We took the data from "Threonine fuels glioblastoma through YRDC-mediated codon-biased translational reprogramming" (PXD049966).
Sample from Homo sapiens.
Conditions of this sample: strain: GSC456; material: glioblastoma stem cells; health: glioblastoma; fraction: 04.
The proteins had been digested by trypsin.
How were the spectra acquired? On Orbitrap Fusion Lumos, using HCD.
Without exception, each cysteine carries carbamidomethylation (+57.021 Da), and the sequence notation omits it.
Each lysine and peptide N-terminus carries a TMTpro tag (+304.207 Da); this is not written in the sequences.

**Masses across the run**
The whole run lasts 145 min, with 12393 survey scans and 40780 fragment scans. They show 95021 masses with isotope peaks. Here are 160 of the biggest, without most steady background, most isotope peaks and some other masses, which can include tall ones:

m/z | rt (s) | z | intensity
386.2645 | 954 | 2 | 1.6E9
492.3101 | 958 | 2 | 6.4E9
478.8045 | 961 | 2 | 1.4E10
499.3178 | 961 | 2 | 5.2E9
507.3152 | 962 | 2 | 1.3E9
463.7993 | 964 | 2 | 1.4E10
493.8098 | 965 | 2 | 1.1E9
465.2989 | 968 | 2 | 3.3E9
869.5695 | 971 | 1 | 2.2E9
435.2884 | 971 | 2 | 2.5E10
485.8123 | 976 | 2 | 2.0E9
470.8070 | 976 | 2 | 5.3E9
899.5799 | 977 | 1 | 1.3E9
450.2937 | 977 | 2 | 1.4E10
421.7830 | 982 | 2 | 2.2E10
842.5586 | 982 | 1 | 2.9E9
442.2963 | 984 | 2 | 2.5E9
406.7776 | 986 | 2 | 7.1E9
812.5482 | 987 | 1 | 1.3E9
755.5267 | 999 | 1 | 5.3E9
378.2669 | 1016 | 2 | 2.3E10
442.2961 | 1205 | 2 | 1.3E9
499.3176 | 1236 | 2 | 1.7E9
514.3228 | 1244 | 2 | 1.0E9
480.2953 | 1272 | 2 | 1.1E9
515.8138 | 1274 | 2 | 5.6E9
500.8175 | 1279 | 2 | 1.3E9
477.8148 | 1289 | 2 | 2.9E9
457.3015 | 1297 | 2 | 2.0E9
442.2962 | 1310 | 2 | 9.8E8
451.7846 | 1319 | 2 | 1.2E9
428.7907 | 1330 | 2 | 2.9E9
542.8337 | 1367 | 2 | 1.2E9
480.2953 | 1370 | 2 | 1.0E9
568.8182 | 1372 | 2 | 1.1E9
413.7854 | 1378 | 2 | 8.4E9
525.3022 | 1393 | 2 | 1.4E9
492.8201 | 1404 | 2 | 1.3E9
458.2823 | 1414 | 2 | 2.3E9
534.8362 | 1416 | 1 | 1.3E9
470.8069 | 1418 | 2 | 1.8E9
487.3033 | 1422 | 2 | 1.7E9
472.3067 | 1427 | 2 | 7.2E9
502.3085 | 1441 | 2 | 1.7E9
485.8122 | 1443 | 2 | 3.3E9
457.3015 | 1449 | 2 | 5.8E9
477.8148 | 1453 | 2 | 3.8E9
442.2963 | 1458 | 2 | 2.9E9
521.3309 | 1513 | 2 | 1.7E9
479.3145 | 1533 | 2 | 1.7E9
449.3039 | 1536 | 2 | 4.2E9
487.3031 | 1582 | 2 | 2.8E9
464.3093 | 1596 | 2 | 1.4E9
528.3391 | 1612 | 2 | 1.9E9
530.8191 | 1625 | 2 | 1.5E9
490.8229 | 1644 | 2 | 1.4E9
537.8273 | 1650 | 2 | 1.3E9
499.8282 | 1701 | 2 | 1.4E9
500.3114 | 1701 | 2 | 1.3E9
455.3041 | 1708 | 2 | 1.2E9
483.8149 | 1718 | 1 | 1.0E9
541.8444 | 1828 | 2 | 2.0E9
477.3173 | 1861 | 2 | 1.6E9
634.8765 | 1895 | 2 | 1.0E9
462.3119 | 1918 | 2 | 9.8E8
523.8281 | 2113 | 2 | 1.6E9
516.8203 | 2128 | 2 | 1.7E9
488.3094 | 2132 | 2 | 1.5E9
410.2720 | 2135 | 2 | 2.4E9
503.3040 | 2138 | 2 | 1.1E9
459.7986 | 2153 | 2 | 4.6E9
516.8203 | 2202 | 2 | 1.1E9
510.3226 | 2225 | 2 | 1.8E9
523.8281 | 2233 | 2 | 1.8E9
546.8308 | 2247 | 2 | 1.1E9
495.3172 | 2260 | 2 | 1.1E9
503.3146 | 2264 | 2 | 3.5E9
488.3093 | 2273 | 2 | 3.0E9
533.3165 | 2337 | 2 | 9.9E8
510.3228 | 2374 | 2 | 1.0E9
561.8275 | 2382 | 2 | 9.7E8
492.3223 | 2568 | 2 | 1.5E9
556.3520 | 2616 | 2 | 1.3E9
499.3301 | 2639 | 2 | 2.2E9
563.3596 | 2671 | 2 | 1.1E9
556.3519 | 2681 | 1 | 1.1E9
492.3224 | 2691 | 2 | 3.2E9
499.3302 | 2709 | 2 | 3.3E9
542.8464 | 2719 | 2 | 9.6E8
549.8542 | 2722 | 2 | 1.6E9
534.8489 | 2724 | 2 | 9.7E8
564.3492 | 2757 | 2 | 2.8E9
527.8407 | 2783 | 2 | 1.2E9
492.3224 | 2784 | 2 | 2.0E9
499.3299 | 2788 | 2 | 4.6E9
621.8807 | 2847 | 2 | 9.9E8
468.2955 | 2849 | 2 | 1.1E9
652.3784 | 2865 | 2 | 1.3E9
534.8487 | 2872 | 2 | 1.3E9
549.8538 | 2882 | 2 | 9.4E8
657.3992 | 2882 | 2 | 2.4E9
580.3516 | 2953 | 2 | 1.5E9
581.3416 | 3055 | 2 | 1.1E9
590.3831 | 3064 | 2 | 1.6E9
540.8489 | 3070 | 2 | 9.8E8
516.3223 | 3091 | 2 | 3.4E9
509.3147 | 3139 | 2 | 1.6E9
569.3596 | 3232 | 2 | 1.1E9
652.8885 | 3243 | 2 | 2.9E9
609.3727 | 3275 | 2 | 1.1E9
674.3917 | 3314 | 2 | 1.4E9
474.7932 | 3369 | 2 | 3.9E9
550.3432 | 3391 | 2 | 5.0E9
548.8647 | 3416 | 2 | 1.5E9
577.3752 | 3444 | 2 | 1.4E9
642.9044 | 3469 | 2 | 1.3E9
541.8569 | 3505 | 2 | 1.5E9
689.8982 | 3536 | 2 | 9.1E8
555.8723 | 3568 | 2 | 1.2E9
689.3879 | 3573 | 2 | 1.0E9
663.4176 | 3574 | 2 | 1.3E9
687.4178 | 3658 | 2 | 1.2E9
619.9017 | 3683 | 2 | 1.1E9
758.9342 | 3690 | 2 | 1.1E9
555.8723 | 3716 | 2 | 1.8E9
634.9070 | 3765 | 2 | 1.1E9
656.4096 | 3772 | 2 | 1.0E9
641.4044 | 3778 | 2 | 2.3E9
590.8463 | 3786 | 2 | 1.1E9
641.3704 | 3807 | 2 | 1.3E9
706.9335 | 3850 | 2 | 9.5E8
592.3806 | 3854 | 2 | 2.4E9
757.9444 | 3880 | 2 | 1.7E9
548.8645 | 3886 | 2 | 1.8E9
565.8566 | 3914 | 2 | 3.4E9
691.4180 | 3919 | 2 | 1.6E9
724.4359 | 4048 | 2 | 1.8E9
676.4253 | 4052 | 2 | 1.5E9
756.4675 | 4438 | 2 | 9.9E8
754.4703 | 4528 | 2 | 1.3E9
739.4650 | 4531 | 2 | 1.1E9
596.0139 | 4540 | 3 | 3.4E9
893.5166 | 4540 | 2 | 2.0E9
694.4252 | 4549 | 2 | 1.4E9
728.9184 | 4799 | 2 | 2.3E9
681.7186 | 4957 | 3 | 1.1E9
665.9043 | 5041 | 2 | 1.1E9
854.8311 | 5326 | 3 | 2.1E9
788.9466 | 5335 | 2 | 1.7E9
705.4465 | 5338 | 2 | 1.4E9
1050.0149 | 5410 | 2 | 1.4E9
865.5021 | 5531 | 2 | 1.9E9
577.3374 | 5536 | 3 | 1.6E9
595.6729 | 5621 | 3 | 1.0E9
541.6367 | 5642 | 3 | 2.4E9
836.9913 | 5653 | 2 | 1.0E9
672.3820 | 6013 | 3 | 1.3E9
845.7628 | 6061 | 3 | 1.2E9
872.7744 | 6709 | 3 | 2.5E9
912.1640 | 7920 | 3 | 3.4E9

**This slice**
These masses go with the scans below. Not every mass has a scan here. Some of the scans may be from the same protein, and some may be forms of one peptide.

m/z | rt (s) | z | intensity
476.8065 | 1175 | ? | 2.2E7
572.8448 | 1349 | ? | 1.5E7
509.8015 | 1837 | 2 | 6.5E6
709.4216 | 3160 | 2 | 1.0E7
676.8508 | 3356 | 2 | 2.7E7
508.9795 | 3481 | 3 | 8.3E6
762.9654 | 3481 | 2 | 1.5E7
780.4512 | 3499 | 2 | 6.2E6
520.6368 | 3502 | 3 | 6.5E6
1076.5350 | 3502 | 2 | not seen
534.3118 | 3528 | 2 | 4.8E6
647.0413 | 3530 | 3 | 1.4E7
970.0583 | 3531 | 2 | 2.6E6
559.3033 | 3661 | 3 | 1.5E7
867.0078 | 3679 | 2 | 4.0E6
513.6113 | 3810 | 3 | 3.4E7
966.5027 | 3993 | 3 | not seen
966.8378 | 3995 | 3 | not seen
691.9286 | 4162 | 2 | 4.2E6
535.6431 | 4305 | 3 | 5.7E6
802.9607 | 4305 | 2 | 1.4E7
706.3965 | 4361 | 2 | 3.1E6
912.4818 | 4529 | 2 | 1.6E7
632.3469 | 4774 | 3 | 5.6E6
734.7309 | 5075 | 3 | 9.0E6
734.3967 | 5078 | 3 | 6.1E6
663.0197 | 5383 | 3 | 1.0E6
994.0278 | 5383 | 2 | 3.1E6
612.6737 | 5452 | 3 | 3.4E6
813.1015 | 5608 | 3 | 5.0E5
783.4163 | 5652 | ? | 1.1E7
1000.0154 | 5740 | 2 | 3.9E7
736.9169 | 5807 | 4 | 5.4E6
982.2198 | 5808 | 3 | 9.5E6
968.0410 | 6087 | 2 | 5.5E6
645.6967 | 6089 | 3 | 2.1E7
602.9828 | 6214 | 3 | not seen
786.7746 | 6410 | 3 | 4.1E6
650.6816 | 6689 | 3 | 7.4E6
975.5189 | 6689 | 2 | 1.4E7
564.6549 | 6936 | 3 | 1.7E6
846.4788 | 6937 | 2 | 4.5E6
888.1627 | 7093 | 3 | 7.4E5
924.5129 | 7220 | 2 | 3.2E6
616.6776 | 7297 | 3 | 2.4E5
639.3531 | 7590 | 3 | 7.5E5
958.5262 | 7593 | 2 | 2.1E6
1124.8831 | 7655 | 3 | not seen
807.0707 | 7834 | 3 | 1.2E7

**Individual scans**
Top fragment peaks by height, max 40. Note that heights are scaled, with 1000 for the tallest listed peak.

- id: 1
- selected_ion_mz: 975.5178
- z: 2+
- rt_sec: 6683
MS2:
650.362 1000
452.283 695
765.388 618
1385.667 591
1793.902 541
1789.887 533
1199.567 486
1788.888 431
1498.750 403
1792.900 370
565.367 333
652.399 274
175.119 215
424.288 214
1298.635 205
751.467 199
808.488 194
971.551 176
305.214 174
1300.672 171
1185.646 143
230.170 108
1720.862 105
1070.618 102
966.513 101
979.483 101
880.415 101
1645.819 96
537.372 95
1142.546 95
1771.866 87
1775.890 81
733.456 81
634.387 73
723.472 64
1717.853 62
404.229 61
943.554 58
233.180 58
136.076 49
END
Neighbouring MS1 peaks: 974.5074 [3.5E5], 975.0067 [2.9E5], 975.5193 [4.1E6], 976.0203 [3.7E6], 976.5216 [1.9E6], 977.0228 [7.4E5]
Interpreted peaks:
136.076  immonium Y
175.119  y(1)
305.214  cleaved tag
404.229  y(3)-17
424.288  a(1)
452.283  b(1)
537.372  a(2)
565.367  b(2)
634.387  b(3)-18
650.362  y(5)
652.399  b(3)
723.472  a(4)
733.456  b(4)-18
751.467  b(4)
765.388  y(6)
808.488  b(5)
880.415  y(7)
943.554  a(6)
966.513  prec-18^2
971.551  b(6)
979.483  y(8)
1070.618  b(7)
1142.546  y(9)
1185.646  b(8)
1199.567  y(10)
1298.635  y(11)
1300.672  b(9)
1385.667  y(12)
1498.750  y(13)
What it could be:
* FISVGYVDDTQFVR: 99%
From: HLA class I histocompatibility antigen, C alpha chain (HLA-C, P10321) (or a close relative)

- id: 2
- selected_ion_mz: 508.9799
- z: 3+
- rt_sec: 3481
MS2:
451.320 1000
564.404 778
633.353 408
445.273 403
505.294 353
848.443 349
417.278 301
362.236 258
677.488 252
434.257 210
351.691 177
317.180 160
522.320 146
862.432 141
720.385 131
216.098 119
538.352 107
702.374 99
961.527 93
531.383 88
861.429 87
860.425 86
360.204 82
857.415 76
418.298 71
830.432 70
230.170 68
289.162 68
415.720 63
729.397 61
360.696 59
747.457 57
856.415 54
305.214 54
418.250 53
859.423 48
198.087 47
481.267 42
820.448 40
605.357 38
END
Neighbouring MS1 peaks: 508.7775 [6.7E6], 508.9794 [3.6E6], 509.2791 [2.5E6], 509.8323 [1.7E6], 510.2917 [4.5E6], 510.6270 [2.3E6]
Interpreted peaks:
198.087  int(QS-18)
216.098  int(QS)
305.214  cleaved tag
434.257  b(1)
451.320  y(1)
505.294  b(2)
564.404  y(2)
605.357  a(3)
633.353  b(3)
677.488  y(3)
702.374  b(4)-18
720.385  b(4)
820.448  a(5)
830.432  b(5)-18
848.443  b(5)
961.527  b(6)
What it could be:
* EAQSQLIK: 99%
From: DnaJ homolog subfamily C member 3 (DNAJC3, Q13217)

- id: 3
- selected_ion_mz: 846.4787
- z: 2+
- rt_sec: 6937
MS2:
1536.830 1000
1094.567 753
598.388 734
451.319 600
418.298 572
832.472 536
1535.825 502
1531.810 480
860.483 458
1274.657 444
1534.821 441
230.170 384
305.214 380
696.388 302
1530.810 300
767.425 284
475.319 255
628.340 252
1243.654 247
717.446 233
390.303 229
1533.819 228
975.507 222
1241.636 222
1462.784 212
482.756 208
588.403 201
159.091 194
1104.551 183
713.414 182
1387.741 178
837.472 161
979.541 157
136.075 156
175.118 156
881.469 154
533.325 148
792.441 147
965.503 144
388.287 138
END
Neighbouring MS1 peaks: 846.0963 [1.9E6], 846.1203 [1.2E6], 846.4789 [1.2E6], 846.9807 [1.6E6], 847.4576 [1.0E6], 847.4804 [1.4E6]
Interpreted peaks:
305.214  cleaved tag
390.303  a(1)
418.298  b(1)
451.319  y(1)
475.319  b(2)
588.403  b(3)
598.388  y(2)
696.388  y(3)-17
713.414  y(3)
717.446  b(4)
832.472  b(5)
837.472  prec-18^2
860.483  y(4)
975.507  y(5)
979.541  b(6)
1094.567  b(7)
1104.551  y(6)
1241.636  b(8)
1274.657  y(8)
What it could be:
* LGLEDFDFK: 99%
From: PAN2-PAN3 deadenylation complex catalytic subunit PAN2 (PAN2, Q504Q3)

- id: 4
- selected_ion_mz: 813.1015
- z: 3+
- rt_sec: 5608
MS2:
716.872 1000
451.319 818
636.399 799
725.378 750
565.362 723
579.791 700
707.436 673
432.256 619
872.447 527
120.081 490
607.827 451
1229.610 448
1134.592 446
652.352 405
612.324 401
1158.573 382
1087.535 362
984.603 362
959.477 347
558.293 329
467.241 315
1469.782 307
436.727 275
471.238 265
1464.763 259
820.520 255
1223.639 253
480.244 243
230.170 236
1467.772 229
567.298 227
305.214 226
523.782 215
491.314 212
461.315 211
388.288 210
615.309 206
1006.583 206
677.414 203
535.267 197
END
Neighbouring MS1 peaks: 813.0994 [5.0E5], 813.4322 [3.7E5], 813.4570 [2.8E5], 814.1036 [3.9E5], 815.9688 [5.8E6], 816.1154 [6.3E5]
Interpreted peaks:
120.081  immonium F
305.214  cleaved tag
451.319  y(1)
565.362  y(2)
636.399  y(3)
707.436  y(4)
725.378  b(4)
820.520  y(5)
872.447  b(5)
959.477  b(6)
1006.583  y(7)
1087.535  b(7)
1158.573  b(8)
1229.610  b(9)
What it could be:
* AAYDFSQAATTGELAANK: 99%
From: Melanoma-associated antigen D1 (MAGED1, Q9Y5V3)

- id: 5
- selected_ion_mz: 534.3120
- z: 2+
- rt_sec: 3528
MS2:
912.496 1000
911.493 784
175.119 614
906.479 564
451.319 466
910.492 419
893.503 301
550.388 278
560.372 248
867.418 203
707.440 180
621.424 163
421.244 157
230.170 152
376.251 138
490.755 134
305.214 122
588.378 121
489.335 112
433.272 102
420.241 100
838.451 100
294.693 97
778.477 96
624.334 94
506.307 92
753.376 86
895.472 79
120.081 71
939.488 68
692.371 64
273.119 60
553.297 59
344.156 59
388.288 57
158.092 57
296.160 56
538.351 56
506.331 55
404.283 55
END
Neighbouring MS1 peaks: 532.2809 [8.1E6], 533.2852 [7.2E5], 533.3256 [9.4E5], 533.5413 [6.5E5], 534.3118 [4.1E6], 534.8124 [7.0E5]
Interpreted peaks:
120.081  immonium F
158.092  y(1)-17
175.119  y(1)
273.119  y(2)-17
305.214  cleaved tag
344.156  y(3)-17
376.251  b(1)
489.335  b(2)
560.372  b(3)
692.371  y(6)
707.440  b(4)
778.477  b(5)
893.503  b(6)
What it could be:
* AIAFADR: 99%
From: Glutamyl-tRNA(Gln) amidotransferase subunit C, mitochondrial (GATC, O43716)

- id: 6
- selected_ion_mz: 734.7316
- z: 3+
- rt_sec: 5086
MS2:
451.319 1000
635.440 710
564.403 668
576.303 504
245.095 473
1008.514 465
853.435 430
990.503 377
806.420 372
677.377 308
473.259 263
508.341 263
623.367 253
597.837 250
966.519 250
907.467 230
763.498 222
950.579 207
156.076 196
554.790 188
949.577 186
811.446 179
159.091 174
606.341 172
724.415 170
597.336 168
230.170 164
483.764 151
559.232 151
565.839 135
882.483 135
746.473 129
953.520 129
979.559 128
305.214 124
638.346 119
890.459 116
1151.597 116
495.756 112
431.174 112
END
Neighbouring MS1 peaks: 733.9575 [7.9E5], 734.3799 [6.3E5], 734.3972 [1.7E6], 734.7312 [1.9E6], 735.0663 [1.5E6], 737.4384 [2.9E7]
Interpreted peaks:
159.091  immonium W
245.095  int(PM(ox))
305.214  cleaved tag
431.174  int(PM(ox)W)
451.319  y(1)
559.232  int(PM(ox)WQ)
564.403  y(2)
597.336  y(7)^2
597.837  y(7)^2 13C
606.341  b(3)
635.440  y(3)
677.377  b(4)
746.473  y(4)-17
763.498  y(4)
806.420  b(5)
907.467  b(6)
949.577  y(5)
950.579  y(5) 13C
990.503  b(7)-18
1008.514  b(7)
What it could be:
* TEAAETTPM(ox)WQALK via the M+1 peak: 95%
From: Adenosine 3'-phospho 5'-phosphosulfate transporter 1 (SLC35B2, Q8TB61)

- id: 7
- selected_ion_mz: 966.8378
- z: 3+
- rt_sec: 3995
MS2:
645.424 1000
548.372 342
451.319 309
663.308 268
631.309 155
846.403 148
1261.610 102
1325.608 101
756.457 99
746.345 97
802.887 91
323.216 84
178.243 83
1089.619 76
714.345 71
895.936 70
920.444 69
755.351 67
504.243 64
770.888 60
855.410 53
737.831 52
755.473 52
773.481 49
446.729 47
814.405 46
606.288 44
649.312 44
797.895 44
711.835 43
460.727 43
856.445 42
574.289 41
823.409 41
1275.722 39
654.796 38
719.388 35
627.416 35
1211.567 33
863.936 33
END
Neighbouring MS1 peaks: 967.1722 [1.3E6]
Interpreted peaks:
323.216  y(3)^2
451.319  y(1)
460.727  b(5)^2
504.243  b(6)^2
548.372  y(2)
606.288  b(8)^2
627.416  y(3)-18
645.424  y(3)
654.796  b(9)-17^2
663.308  b(9)^2
711.835  b(10)^2
719.388  b(4)-64
746.345  b(11)-18^2
755.351  b(11)^2
755.473  y(4)-18
756.457  y(4)-17
773.481  y(4)
802.887  b(12)-18^2
846.403  b(13)-18^2
855.410  b(13)^2
856.445  b(5)-64
895.936  b(14)-18^2
920.444  b(5)
1089.619  y(7)
1211.567  b(8)
1261.610  b(9)-64
1275.722  y(9)
1325.608  b(9)
What it could be:
* M(ox)ETTHSFGNPSISVSTQQPPK via the M+1 peak: 99%
From: Lipoma-preferred partner (LPP, Q93052)

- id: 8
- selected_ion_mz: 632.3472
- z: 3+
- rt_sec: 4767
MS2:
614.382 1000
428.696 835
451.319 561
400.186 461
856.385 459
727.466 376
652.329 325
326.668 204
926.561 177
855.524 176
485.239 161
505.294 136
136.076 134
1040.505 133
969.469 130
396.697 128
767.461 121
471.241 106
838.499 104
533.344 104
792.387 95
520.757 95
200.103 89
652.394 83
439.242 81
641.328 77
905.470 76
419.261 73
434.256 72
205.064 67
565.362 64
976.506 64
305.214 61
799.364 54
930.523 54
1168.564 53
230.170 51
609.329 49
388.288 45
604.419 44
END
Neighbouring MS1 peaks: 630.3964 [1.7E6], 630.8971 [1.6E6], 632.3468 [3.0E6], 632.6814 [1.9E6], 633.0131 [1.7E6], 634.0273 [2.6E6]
Interpreted peaks:
136.076  immonium Y
200.103  int(AQ)
205.064  int(M(ox)G)
305.214  cleaved tag
434.256  b(1)
451.319  y(1)
505.294  b(2)
614.382  y(2)
652.329  b(3)
727.466  y(3)
792.387  b(5)-64
799.364  b(4)
838.499  y(4)-17
855.524  y(4)
856.385  b(5)
905.470  b(6)-64
926.561  y(5)
969.469  b(6)
976.506  b(7)-64
1040.505  b(7)
1168.564  b(8)
What it could be:
* EAM(ox)M(ox)GLAQLYK: 75%
* EAM(ox)M(ox)GLAQIYK: 25%
Mass alone cannot separate the I and L versions.
From: Sister chromatid cohesion protein PDS5 homolog A (PDS5A, Q29RF7) (or a close relative)

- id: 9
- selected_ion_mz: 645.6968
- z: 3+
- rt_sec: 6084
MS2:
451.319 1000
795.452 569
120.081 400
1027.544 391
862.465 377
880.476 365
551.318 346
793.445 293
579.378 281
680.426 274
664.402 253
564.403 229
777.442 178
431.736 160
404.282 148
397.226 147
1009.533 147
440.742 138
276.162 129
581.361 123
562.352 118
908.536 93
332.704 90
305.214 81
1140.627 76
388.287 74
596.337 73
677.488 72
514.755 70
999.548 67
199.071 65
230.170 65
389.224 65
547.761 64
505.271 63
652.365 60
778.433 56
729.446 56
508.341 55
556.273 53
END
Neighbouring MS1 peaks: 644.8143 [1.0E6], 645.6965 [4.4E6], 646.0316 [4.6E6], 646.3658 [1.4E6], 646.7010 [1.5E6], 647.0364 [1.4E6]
Interpreted peaks:
120.081  immonium F
305.214  cleaved tag
389.224  y(4)-18^2
404.282  b(1)
451.319  y(1)
551.318  b(2)
562.352  y(2)-17
579.378  y(2)
664.402  b(3)
680.426  y(3)
729.446  b(4)-64
777.442  y(4)-18
778.433  y(4)-17
793.445  b(4)
795.452  y(4)
862.465  b(5)-18
880.476  b(5)
908.536  y(5)
999.548  a(6)
1009.533  b(6)-18
1027.544  b(6)
1140.627  b(7)
What it could be:
* VM(ox)LESFIDTQK: 99%
From: DNA replication licensing factor MCM2 (MCM2, P49736)

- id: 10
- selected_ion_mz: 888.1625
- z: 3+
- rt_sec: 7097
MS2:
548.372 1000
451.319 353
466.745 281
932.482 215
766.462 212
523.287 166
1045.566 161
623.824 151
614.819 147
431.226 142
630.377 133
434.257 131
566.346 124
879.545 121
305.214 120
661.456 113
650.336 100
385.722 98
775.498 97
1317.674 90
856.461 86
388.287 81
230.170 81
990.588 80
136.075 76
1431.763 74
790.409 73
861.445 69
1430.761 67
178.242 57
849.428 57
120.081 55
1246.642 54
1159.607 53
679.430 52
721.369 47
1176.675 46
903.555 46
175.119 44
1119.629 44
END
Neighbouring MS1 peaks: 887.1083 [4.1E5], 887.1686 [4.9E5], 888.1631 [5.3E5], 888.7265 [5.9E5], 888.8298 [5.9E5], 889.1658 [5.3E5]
Interpreted peaks:
305.214  cleaved tag
434.257  b(1)
451.319  y(1)
548.372  y(2)
630.377  b(3)
661.456  y(3)
775.498  y(4)
790.409  b(4)
861.445  b(5)
903.555  y(5)
932.482  b(6)
990.588  y(6)
1045.566  b(7)
1119.629  y(7)
1159.607  b(8)
1246.642  b(9)
1317.674  b(10)
1430.761  b(11)
1431.763  b(11) 13C
What it could be:
* EPVCAALNSAILESQNLPK: 99%
From: Ran-binding protein 10 (RANBP10, Q6VN20)

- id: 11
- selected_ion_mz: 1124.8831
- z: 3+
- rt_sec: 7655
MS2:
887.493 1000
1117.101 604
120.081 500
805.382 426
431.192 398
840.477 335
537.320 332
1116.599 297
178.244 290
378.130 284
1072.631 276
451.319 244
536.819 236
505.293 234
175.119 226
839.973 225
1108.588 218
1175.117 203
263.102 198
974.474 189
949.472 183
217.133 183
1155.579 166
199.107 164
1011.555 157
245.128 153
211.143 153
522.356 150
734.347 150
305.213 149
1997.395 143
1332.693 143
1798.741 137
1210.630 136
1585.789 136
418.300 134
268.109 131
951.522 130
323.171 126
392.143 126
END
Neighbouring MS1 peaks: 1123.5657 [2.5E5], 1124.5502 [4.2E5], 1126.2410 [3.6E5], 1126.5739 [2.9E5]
Interpreted peaks: no assignments
What it could be: not identified

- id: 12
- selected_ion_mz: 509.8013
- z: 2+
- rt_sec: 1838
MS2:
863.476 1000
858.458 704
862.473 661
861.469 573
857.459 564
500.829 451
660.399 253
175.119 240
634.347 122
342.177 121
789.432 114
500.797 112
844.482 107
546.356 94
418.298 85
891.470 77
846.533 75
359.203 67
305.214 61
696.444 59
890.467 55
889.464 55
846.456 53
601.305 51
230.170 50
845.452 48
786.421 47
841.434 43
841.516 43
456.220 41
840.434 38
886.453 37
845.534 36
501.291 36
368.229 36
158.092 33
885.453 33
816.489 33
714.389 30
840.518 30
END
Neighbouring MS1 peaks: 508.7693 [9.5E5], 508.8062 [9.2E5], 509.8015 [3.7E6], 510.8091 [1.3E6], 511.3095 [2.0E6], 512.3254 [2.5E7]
Interpreted peaks:
158.092  y(1)-17
175.119  y(1)
305.214  cleaved tag
342.177  y(3)-17
359.203  y(3)
418.298  b(1)
456.220  y(5)-17
500.797  prec-18^2
501.291  prec-17^2
546.356  b(2)
601.305  y(6)
660.399  b(4)
816.489  a(6)
844.482  b(6)
What it could be:
* LQGGSPR: 25%
From: Collagen alpha-1(XX) chain (COL20A1, Q9P218), if the peptide is right

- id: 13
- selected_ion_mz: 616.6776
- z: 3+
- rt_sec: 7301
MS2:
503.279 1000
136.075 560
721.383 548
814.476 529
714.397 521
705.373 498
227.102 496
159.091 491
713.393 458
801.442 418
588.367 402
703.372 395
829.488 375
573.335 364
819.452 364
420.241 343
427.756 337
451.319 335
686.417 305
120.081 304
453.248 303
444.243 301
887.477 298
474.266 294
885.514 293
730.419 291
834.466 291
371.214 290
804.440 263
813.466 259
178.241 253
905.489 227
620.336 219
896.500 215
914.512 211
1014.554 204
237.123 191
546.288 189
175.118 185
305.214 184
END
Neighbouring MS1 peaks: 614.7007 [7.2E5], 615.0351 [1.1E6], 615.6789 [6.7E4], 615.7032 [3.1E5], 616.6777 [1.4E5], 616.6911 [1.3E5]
Interpreted peaks:
159.091  immonium W
175.118  y(1)
305.214  cleaved tag
474.266  y(4)
573.335  y(5)
620.336  b(2)
686.417  y(6)
703.372  b(3)-18
721.383  b(3)
814.476  y(8)
834.466  b(4)
885.514  y(9)
1014.554  y(10)
What it could be:
* EWTLEAGALVLADR: 99%
From: DNA replication licensing factor MCM2 (MCM2, P49736)

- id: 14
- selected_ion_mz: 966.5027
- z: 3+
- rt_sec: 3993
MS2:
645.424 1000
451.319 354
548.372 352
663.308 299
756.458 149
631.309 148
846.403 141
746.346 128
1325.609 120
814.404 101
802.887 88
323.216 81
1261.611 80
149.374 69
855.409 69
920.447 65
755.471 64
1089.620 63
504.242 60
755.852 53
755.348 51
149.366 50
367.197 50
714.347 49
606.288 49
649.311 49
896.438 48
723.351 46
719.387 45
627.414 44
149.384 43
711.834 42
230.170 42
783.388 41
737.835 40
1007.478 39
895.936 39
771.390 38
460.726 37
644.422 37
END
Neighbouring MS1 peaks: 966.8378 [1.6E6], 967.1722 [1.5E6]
Interpreted peaks:
323.216  y(3)^2
451.319  y(1)
460.726  b(5)^2
504.242  b(6)^2
548.372  y(2)
606.288  b(8)^2
627.414  y(3)-18
645.424  y(3)
663.308  b(9)^2
711.834  b(10)^2
719.387  b(4)-64
746.346  b(11)-18^2
755.348  b(11)^2
755.471  y(4)-18
755.852  b(11)^2 13C
756.458  y(4)-17
783.388  b(4)
802.887  b(12)-18^2
846.403  b(13)-18^2
855.409  b(13)^2
895.936  b(14)-18^2
896.438  b(14)-17^2
920.447  b(5)
1007.478  b(6)
1089.620  y(7)
1261.611  b(9)-64
1325.609  b(9)
What it could be:
* M(ox)ETTHSFGNPSISVSTQQPPK: 99%
From: Lipoma-preferred partner (LPP, Q93052)

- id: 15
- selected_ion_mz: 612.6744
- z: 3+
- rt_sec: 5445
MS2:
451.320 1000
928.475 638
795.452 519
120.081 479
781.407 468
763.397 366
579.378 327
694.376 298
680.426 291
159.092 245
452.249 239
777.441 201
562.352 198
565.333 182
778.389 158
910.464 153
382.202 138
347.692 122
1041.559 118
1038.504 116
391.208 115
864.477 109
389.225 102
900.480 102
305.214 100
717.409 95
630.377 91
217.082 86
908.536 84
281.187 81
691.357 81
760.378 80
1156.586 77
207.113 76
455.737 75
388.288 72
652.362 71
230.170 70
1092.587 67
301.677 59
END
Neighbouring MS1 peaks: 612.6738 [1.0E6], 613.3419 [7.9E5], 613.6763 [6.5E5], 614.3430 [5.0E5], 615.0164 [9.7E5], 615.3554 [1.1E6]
Against scan 9, this peptide measures about 99.07 Da lighter. The peaks in common include scan 9's y(1), y(2), y(3), y(4) and y(5). Moved by the same mass: that scan's b(2) to 452.249 (b(1) here), b(3) to 565.333 (b(2) here), b(4) to 694.376 (b(3) here), b(5) to 781.407 (b(4) here), b(6) to 928.475 (b(5) here).
Interpreted peaks:
120.081  immonium F
217.082  int(ES)
305.214  cleaved tag
389.225  y(4)-18^2
451.320  y(1)
452.249  b(1)
562.352  y(2)-17
565.333  b(2)
579.378  y(2)
630.377  b(3)-64
680.426  y(3)
694.376  b(3)
717.409  b(4)-64
763.397  b(4)-18
777.441  y(4)-18
781.407  b(4)
795.452  y(4)
864.477  b(5)-64
900.480  a(5)
908.536  y(5)
910.464  b(5)-18
928.475  b(5)
1041.559  b(6)
1092.587  b(7)-64
1156.586  b(7)
What it could be:
* M(ox)LESFIDTQK: 99%
From: DNA replication licensing factor MCM2 (MCM2, P49736)

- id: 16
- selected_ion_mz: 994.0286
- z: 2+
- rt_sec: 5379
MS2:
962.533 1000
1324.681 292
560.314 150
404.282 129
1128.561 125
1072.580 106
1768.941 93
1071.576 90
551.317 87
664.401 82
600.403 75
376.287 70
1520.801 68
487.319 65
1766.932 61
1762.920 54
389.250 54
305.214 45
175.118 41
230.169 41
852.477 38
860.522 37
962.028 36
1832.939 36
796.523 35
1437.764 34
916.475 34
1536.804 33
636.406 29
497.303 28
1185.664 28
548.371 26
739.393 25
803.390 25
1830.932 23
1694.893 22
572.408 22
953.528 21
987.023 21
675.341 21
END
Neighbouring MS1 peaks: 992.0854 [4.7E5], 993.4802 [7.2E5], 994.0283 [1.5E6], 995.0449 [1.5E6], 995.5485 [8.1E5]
Interpreted peaks:
175.118  y(1)
305.214  cleaved tag
389.250  y(3)
739.393  b(4)-64
803.390  b(4)
852.477  b(5)-64
916.475  b(5)
962.028  prec-64^2
1071.576  y(10)
1072.580  y(10) 13C
What it could be:
* M(ox)YSTIPQASALDLTR: 90%
From: Importin-13 (IPO13, O94829)
Further peaks fit a co-eluting peptide: VM(ox)IPVPAGVEDGQTVR [z=2] - b(2) 551.317, y(5) 560.314, b(3) 664.401, y(6) 675.341, b(5) 860.522, y(11) 1128.561, y(13) 1324.681, y(14) 1437.764

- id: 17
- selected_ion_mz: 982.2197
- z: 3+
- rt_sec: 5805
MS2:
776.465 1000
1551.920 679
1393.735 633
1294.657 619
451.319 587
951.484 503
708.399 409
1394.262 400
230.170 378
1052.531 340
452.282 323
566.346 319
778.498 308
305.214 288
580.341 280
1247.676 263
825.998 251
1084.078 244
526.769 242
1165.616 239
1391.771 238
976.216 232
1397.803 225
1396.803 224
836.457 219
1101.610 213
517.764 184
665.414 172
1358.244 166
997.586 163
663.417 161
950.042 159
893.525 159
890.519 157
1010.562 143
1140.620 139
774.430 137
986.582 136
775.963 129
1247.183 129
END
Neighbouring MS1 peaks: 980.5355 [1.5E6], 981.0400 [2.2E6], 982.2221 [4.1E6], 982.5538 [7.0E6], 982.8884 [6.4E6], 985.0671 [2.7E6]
Interpreted peaks:
305.214  cleaved tag
451.319  y(1)
452.282  b(1)
566.346  y(2)
580.341  b(3)
663.417  y(6)^2
665.414  y(3)
708.399  b(4)
774.430  int(PEKD)
776.465  y(8)^2
778.498  y(4)
825.998  y(9)^2
836.457  b(5)
890.519  y(10)^2
893.525  y(5)
951.484  b(6)
976.216  prec-18^3
986.582  int(PEKDLV)
997.586  y(12)^2
1052.531  b(7)
1084.078  b(14)^2
1140.620  b(15)^2
1165.616  b(8)
1247.183  y(17)^2
1247.676  b(17)^2
1294.657  b(9)
1393.735  b(10)
1551.920  y(8)
What it could be:
* FGAQQDTIEVPEKDLVDK: 99%
From: DNA replication licensing factor MCM2 (MCM2, P49736)

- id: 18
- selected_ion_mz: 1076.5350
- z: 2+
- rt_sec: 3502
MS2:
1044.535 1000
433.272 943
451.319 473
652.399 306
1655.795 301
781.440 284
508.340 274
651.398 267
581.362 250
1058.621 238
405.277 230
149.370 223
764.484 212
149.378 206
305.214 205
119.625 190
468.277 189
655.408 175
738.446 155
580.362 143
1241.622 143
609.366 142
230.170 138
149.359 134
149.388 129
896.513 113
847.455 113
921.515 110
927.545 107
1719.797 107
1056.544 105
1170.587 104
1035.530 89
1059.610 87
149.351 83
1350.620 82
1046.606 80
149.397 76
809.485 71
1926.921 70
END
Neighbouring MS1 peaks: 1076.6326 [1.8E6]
Interpreted peaks:
305.214  cleaved tag
405.277  a(1)
433.272  b(1)
451.319  y(1)
508.340  y(2)
655.408  y(3)
738.446  y(4)-64
809.485  y(5)-64
896.513  y(6)-64
1044.535  prec-64^2
1056.544  y(7)-64
1170.587  y(8)-64
1241.622  y(9)-64
1350.620  b(10)
1655.795  y(13)-64
1719.797  y(13)
What it could be:
* QPTSEANCSAM(ox)FGK: 90%
From: Sister chromatid cohesion protein PDS5 homolog A (PDS5A, Q29RF7)

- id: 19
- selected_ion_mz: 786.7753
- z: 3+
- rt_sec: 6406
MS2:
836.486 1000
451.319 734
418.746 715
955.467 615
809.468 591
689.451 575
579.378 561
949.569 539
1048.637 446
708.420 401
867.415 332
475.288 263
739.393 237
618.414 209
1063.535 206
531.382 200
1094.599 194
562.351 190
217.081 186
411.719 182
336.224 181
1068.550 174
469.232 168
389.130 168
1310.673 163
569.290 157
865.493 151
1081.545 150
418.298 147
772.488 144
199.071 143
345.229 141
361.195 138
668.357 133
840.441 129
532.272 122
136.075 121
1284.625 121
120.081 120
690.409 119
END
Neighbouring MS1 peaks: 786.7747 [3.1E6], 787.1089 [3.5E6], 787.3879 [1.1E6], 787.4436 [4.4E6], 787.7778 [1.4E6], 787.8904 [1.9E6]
Interpreted peaks:
199.071  int(SE-18)
217.081  int(SE)
389.130  int(SEGD)
418.298  b(1)
451.319  y(1)
531.382  b(2)
562.351  y(2)-17
579.378  y(2)
618.414  b(3)
689.451  b(4)
690.409  y(3)-18
708.420  y(3)
772.488  b(5)-64
809.468  y(4)
836.486  b(5)
949.569  b(6)
1048.637  b(7)
1094.599  y(7)
1310.673  y(9)
What it could be:
* LLSAM(ox)LVSEGDLTEQK: 99%
From: Sister chromatid cohesion protein PDS5 homolog A (PDS5A, Q29RF7)

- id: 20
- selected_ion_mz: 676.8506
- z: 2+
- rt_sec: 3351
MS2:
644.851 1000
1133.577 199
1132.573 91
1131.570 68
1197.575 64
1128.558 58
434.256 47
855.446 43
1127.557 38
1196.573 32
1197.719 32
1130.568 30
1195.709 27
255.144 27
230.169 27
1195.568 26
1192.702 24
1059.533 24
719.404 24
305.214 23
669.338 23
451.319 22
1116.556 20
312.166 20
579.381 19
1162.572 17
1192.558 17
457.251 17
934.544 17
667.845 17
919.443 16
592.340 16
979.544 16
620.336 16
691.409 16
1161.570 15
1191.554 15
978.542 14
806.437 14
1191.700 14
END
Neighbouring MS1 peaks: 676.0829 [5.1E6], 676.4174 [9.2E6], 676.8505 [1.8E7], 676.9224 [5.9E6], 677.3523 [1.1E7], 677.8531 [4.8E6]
Interpreted peaks:
255.144  y(2)-17
305.214  cleaved tag
312.166  y(3)-17
434.256  b(1)
592.340  a(2)
620.336  b(2)
644.851  prec-64^2
667.845  prec-18^2
691.409  a(3)
719.404  b(3)
806.437  b(4)
855.446  y(8)-64
919.443  y(8)
What it could be:
* EWVSM(ox)AGPR: 90%
From: DNA replication licensing factor MCM2 (MCM2, P49736)

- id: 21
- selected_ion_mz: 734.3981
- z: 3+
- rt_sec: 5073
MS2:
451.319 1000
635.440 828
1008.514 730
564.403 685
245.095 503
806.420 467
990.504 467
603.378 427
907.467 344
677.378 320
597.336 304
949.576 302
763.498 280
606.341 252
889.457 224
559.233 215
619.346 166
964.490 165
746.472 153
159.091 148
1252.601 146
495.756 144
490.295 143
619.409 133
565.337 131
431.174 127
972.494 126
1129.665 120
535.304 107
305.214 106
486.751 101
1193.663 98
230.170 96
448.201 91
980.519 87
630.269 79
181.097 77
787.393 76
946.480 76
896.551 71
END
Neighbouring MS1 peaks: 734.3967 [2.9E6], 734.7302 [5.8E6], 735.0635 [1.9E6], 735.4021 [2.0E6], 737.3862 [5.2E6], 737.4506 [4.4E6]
Interpreted peaks:
159.091  immonium W
245.095  int(PM(ox))
305.214  cleaved tag
431.174  int(PM(ox)W)
451.319  y(1)
535.304  b(2)
559.233  int(PM(ox)WQ)
564.403  y(2)
565.337  y(7)-64^2
597.336  y(7)^2
606.341  b(3)
630.269  int(PM(ox)WQA)
635.440  y(3)
677.378  b(4)
746.472  y(4)-17
763.498  y(4)
806.420  b(5)
889.457  b(6)-18
907.467  b(6)
949.576  y(5)
980.519  a(7)
990.504  b(7)-18
1008.514  b(7)
1129.665  y(7)-64
1193.663  y(7)
1252.601  b(9)
What it could be:
* TEAAETTPM(ox)WQALK: 99%
From: Adenosine 3'-phospho 5'-phosphosulfate transporter 1 (SLC35B2, Q8TB61)

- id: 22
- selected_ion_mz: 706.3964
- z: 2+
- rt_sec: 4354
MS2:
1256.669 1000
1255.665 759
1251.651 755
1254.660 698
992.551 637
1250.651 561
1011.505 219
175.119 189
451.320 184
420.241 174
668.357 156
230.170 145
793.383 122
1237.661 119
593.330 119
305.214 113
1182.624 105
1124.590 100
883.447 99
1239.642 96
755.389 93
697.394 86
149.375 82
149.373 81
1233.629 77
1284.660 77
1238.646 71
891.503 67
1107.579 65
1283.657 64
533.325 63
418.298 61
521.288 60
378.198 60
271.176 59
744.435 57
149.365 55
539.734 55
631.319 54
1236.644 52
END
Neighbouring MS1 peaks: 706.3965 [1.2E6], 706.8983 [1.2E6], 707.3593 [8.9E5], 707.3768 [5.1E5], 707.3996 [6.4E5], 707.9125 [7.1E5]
Interpreted peaks:
175.119  y(1)
271.176  y(2)-17
305.214  cleaved tag
420.241  b(1)
521.288  b(2)
668.357  b(3)
697.394  prec-18^2
744.435  y(6)
755.389  b(4)
883.447  b(5)
891.503  y(7)
992.551  y(8)
1011.505  b(6)
1124.590  b(7)
What it could be:
* DTFSQQILR: 99%
From: Importin-13 (IPO13, O94829)

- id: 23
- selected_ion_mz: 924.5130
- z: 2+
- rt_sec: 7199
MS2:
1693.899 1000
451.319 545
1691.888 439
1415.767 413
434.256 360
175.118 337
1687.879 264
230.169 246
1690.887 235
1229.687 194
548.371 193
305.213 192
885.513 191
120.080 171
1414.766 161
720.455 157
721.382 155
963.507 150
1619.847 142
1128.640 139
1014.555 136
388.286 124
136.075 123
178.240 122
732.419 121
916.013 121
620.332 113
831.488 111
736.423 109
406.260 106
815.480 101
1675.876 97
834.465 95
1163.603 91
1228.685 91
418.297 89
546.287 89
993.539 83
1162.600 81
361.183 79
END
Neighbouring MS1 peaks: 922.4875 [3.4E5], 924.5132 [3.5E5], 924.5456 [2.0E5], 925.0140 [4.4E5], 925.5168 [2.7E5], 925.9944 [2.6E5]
Same neutral mass as scan 13, at another charge, but 2 min earlier. The peaks in common include scan 13's b(2), b(3), b(4), y(1), y(9) and y(10).
Interpreted peaks:
175.118  y(1)
305.213  cleaved tag
361.183  y(3)
406.260  a(1)
434.256  b(1)
620.332  b(2)
721.382  b(3)
834.465  b(4)
885.513  y(9)
963.507  b(5)
1014.555  y(10)
1162.600  b(8)
1163.603  b(8) 13C
1228.685  y(12)
1414.766  y(13)
What it could be:
* EWTLEAGALVLADR: 99%
From: DNA replication licensing factor MCM2 (MCM2, P49736)

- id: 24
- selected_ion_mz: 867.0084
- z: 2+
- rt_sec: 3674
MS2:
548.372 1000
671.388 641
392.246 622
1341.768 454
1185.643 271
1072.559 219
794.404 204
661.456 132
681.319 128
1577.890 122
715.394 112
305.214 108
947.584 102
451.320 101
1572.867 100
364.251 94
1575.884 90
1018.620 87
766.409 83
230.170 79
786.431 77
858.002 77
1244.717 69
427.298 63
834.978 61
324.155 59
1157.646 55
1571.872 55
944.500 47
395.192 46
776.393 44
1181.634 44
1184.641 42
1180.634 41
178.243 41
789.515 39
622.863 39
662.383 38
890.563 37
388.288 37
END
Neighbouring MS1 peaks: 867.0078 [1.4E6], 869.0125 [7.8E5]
Interpreted peaks:
305.214  cleaved tag
324.155  int(PPE)
364.251  a(1)
392.246  b(1)
395.192  int(PPEA)
451.320  y(1)
548.372  y(2)
622.863  y(9)^2
661.456  y(3)
662.383  y(10)-18^2
671.388  y(10)^2
715.394  b(4)
786.431  b(5)
789.515  y(4)
858.002  prec-18^2
890.563  y(5)
944.500  b(7)
947.584  y(6)
1018.620  y(7)
1072.559  b(8)
1157.646  a(9)
1185.643  b(9)
1244.717  y(9)
1341.768  y(10)
What it could be:
* SPPEAGTQLPK: 99%
From: Protein GPR107 (GPR107, Q5VW38)

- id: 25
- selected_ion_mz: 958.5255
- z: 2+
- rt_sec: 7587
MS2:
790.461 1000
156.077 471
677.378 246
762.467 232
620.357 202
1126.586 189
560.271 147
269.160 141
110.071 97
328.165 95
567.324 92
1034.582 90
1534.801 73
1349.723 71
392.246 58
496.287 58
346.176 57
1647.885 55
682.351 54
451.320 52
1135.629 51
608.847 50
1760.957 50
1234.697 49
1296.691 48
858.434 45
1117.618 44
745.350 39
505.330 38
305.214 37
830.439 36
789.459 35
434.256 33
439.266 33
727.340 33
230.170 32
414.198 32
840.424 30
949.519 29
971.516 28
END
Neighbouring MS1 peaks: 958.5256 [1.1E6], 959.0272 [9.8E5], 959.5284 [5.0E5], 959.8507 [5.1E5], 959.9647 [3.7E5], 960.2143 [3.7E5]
Interpreted peaks:
110.071  immonium H
156.077  y(1)
269.160  y(2)
305.214  cleaved tag
328.165  int(PFT-18)
346.176  int(PFT)
392.246  b(1)
439.266  y(4)
496.287  y(5)
505.330  b(2)
560.271  int(PFTVD)
567.324  y(6)
620.357  b(3)
677.378  b(4)
682.351  y(7)
762.467  a(5)
790.461  b(5)
949.519  prec-18^2
1034.582  b(7)
1117.618  b(8)-18
1126.586  y(11)
1135.629  b(8)
1234.697  b(9)
1296.691  y(13)
1349.723  b(10)
1534.801  b(13)
1647.885  b(14)
1760.957  b(15)
What it could be:
* SLDGIPFTVDAGGLIH: 99%
From: Lipoma-preferred partner (LPP, Q93052)

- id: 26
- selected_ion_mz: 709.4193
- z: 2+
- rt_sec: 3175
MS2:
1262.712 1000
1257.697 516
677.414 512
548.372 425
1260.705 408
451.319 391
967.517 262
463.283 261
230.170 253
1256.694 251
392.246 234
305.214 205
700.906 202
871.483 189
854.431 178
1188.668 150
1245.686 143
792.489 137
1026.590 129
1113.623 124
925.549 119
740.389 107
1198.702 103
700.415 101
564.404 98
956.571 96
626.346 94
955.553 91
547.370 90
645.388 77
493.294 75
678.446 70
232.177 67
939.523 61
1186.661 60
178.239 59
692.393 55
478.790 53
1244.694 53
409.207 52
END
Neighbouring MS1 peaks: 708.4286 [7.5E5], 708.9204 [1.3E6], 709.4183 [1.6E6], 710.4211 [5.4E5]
Interpreted peaks:
305.214  cleaved tag
392.246  b(1)
451.319  y(1)
463.283  b(2)
564.404  y(2)
626.346  b(3)
678.446  y(3)
700.415  prec-18^2
700.906  prec-17^2
740.389  b(4)
792.489  y(4)
854.431  b(5)
939.523  a(6)
955.553  y(5)
967.517  b(6)
1026.590  y(6)
What it could be:
* SAYNNLK: 99%
From: V-type proton ATPase subunit C 1 (ATP6V1C1, P21283)

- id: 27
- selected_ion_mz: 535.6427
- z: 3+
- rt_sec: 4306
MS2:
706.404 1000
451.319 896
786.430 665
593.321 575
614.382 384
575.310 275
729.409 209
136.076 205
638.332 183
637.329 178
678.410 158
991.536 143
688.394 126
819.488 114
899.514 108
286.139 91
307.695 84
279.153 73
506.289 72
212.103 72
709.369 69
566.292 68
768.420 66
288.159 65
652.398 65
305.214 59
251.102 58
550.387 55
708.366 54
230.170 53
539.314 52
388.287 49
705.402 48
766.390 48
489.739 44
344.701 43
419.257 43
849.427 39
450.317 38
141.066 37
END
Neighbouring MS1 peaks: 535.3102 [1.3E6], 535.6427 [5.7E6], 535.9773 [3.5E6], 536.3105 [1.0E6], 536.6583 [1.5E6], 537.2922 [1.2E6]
Interpreted peaks:
136.076  immonium Y
286.139  int(IGD)
305.214  cleaved tag
307.695  y(2)^2
419.257  b(1)
451.319  y(1)
506.289  b(2)
575.310  b(3)-18
593.321  b(3)
614.382  y(2)
678.410  a(4)
688.394  b(4)-18
706.404  b(4)
729.409  y(3)
768.420  y(4)-18
786.430  y(4)
819.488  b(5)
899.514  y(5)
991.536  b(7)
What it could be:
* NSSIIGDYK: 99%
From: Rab GTPase-activating protein 1 (RABGAP1, Q9Y3P9)

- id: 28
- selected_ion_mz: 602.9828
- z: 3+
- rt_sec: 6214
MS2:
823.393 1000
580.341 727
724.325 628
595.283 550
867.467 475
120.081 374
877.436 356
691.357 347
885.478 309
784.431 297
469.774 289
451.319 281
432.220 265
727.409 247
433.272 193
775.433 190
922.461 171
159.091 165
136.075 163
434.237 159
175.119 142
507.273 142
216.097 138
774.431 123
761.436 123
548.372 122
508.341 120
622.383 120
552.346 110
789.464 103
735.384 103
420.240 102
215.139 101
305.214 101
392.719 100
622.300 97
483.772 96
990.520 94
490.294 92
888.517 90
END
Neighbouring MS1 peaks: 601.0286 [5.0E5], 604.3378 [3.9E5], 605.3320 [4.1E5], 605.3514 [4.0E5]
Interpreted peaks:
120.081  immonium F
136.075  immonium Y
175.119  y(1)
305.214  cleaved tag
432.220  y(4)
433.272  b(2)
552.346  a(3)
580.341  b(3)
595.283  y(5)
724.325  y(6)
727.409  b(4)
784.431  b(5)
823.393  y(7)
867.467  b(6)-18
885.478  b(6)
922.461  y(8)
What it could be:
* AGFFGTVVEYGAER: 99%
From: DnaJ homolog subfamily C member 11 (DNAJC11, Q9NVH1)

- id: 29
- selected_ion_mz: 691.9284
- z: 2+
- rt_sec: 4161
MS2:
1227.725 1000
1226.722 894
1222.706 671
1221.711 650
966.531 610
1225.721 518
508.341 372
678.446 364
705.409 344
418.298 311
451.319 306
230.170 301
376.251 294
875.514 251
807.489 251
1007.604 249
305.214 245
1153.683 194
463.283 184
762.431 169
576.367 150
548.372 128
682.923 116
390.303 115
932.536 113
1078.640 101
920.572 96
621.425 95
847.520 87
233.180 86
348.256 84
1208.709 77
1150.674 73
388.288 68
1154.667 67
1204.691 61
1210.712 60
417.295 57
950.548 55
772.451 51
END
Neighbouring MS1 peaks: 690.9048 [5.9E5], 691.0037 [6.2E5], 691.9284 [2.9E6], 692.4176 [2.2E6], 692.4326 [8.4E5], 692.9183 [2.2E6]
Interpreted peaks:
305.214  cleaved tag
348.256  a(1)
376.251  b(1)
451.319  y(1)
463.283  b(2)
508.341  y(2)
548.372  a(3)
576.367  b(3)
621.425  y(3)
678.446  y(4)
682.923  prec-18^2
705.409  b(4)
762.431  b(5)
807.489  y(5)
847.520  a(6)
875.514  b(6)
920.572  y(6)
932.536  b(7)
1007.604  y(7)
What it could be:
* ASIEGLGK: 99%
From: Cilia- and flagella-associated protein 418 (CFAP418, Q96NL8)

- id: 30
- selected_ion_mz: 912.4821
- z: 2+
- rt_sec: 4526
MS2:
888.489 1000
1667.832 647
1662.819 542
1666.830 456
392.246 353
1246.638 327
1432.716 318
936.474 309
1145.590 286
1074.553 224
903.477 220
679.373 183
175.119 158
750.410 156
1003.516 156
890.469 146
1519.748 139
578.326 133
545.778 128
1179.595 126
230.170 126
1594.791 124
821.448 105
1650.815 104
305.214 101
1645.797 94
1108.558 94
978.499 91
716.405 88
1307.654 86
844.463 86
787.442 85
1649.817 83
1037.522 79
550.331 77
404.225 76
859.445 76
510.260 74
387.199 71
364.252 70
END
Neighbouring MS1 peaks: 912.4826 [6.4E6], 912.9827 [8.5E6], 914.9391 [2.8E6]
Interpreted peaks:
175.119  y(1)
305.214  cleaved tag
364.252  a(1)
387.199  y(3)-17
392.246  b(1)
404.225  y(3)
550.331  a(2)
578.326  b(2)
679.373  b(3)
716.405  y(6)
750.410  b(4)
787.442  y(7)
821.448  b(5)
888.489  y(8)
903.477  prec-18^2
936.474  b(6)
1003.516  y(9)
1037.522  b(7)
1074.553  y(10)
1108.558  b(8)
1145.590  y(11)
1179.595  b(9)
1246.638  y(12)
1307.654  b(10)
1432.716  y(13)
What it could be:
* SWTAADTAAQITQR: 99%
From: HLA class I histocompatibility antigen, C alpha chain (HLA-C, P10321) (or a close relative)

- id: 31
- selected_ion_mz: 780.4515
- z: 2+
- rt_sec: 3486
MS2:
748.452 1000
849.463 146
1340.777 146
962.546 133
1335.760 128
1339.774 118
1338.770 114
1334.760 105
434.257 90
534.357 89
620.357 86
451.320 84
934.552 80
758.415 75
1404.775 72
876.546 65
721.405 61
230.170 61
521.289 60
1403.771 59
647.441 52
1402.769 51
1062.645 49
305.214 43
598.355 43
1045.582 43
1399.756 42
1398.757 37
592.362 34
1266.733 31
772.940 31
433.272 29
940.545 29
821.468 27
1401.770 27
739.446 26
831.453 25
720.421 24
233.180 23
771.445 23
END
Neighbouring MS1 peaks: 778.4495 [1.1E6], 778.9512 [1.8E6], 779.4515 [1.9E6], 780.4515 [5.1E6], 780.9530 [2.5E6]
Interpreted peaks:
305.214  cleaved tag
434.257  b(1)
451.320  y(1)
521.289  b(2)
534.357  y(2)-64
592.362  a(3)
598.355  y(2)
620.357  b(3)
647.441  y(3)-64
721.405  b(4)
748.452  prec-64^2
771.445  prec-18^2
821.468  a(5)
831.453  b(5)-18
849.463  b(5)
876.546  y(5)-64
934.552  a(6)
940.545  y(5)
962.546  b(6)
1045.582  b(7)-64
1062.645  y(7)-64
What it could be:
* ESVTQIM(ox)K: 99%
From: Sphingosine-1-phosphate lyase 1 (SGPL1, O95470)

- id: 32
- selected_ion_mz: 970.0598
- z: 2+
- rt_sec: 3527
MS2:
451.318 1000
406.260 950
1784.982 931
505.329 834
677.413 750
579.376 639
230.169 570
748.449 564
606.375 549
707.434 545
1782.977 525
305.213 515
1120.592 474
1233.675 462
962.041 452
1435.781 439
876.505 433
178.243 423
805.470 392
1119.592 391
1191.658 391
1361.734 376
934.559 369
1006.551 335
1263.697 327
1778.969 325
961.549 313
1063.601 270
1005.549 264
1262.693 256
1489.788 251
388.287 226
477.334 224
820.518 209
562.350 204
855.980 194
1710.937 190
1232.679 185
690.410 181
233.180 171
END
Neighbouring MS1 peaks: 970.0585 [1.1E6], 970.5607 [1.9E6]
Interpreted peaks:
305.213  cleaved tag
406.260  b(1)
451.318  y(1)
477.334  a(2)
505.329  b(2)
562.350  y(2)-17
579.376  y(2)
606.375  b(3)
677.413  b(4)
690.410  y(3)-17
707.434  y(3)
748.449  b(5)
805.470  b(6)
820.518  y(4)
876.505  b(7)
934.559  y(5)
961.549  prec-17^2
1005.549  b(8)
1063.601  y(6)
1119.592  b(9)
1120.592  b(9) 13C
1191.658  y(8)
1232.679  b(10)
1262.693  y(9)
1263.697  y(9) 13C
What it could be:
* TVTAAGAENIQQK: 99%
From: Sister chromatid cohesion protein PDS5 homolog A (PDS5A, Q29RF7)

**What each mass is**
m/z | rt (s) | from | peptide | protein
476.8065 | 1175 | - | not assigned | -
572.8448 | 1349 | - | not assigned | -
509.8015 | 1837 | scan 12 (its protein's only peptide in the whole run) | LQGGSPR (only a guess) | COL20A1, if the peptide is right (rests on one peptide)
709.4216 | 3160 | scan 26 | SAYNNLK | ATP6V1C1
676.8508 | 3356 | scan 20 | EWVSM(ox)AGPR | MCM2
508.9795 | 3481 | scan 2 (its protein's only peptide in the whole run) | EAQSQLIK | DNAJC3 (rests on one peptide)
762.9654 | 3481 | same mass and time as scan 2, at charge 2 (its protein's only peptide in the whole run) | EAQSQLIK | DNAJC3 (rests on one peptide)
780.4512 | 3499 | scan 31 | ESVTQIM(ox)K | SGPL1
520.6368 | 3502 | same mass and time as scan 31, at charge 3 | ESVTQIM(ox)K | SGPL1
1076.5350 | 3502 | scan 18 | QPTSEANCSAM(ox)FGK | PDS5A
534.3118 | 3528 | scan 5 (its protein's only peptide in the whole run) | AIAFADR | GATC (rests on one peptide)
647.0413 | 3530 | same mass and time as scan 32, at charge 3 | TVTAAGAENIQQK | PDS5A
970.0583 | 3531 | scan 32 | TVTAAGAENIQQK | PDS5A
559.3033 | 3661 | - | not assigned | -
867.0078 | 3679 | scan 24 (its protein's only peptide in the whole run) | SPPEAGTQLPK | GPR107 (rests on one peptide)
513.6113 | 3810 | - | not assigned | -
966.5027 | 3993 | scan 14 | M(ox)ETTHSFGNPSISVSTQQPPK | LPP
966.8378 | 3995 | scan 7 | M(ox)ETTHSFGNPSISVSTQQPPK via the M+1 peak | LPP
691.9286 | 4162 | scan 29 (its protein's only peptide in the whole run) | ASIEGLGK | CFAP418 (rests on one peptide)
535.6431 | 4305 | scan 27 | NSSIIGDYK | RABGAP1
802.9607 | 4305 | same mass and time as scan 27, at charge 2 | NSSIIGDYK | RABGAP1
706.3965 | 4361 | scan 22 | DTFSQQILR | IPO13
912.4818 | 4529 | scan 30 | SWTAADTAAQITQR | HLA-C (or a close relative)
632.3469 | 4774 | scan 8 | EAM(ox)M(ox)GLAQLYK (I or L uncertain) | PDS5A (or a close relative)
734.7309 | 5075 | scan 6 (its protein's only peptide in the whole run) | TEAAETTPM(ox)WQALK via the M+1 peak | SLC35B2 (rests on one peptide)
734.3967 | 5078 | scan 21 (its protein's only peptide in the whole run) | TEAAETTPM(ox)WQALK | SLC35B2 (rests on one peptide)
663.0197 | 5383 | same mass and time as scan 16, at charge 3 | M(ox)YSTIPQASALDLTR | IPO13
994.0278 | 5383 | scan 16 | M(ox)YSTIPQASALDLTR | IPO13
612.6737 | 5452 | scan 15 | M(ox)LESFIDTQK | MCM2
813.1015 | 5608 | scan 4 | AAYDFSQAATTGELAANK | MAGED1
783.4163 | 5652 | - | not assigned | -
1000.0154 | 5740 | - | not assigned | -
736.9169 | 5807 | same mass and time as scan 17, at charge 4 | FGAQQDTIEVPEKDLVDK | MCM2
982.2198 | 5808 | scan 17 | FGAQQDTIEVPEKDLVDK | MCM2
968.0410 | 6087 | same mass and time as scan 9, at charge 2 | VM(ox)LESFIDTQK | MCM2
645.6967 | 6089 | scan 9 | VM(ox)LESFIDTQK | MCM2
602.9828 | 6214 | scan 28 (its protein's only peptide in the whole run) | AGFFGTVVEYGAER | DNAJC11 (rests on one peptide)
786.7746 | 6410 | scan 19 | LLSAM(ox)LVSEGDLTEQK | PDS5A
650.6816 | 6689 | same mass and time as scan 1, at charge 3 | FISVGYVDDTQFVR | HLA-C (or a close relative)
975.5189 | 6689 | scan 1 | FISVGYVDDTQFVR | HLA-C (or a close relative)
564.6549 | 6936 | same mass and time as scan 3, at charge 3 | LGLEDFDFK | PAN2
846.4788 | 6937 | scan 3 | LGLEDFDFK | PAN2
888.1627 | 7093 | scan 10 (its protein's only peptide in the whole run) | EPVCAALNSAILESQNLPK | RANBP10 (rests on one peptide)
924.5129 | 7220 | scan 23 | EWTLEAGALVLADR | MCM2
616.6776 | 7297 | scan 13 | EWTLEAGALVLADR | MCM2
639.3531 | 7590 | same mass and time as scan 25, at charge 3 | SLDGIPFTVDAGGLIH | LPP
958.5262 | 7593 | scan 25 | SLDGIPFTVDAGGLIH | LPP
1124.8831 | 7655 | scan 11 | not assigned | -
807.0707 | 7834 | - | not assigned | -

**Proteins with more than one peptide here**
- Scans 1 and 30: 2 peptides of HLA class I histocompatibility antigen, C alpha chain (HLA-C, P10321). These scans cover residues 46-59 and 156-169 of its 366 residues. Each could also come from a close relative.
- Scans 7, 14 and 25: 2 peptides of Lipoma-preferred partner (LPP, Q93052). These scans cover residues 23-43 and 508-523 of its 612 residues.
- Scans 8, 18, 19 and 32: 4 peptides of Sister chromatid cohesion protein PDS5 homolog A (PDS5A, Q29RF7). These scans cover residues 417-427, 525-538, 863-878 and 1240-1252 of its 1337 residues. 1 of the peptides could also come from a close relative.
- Scans 9, 13, 15, 17, 20 and 23: 5 peptides of DNA replication licensing factor MCM2 (MCM2, P49736). These scans cover residues 184-192, 568-581, 797-807 and 851-868 of its 904 residues.
- Scans 16 and 22: 2 peptides of Importin-13 (IPO13, O94829). These scans cover residues 734-748 and 924-932 of its 963 residues.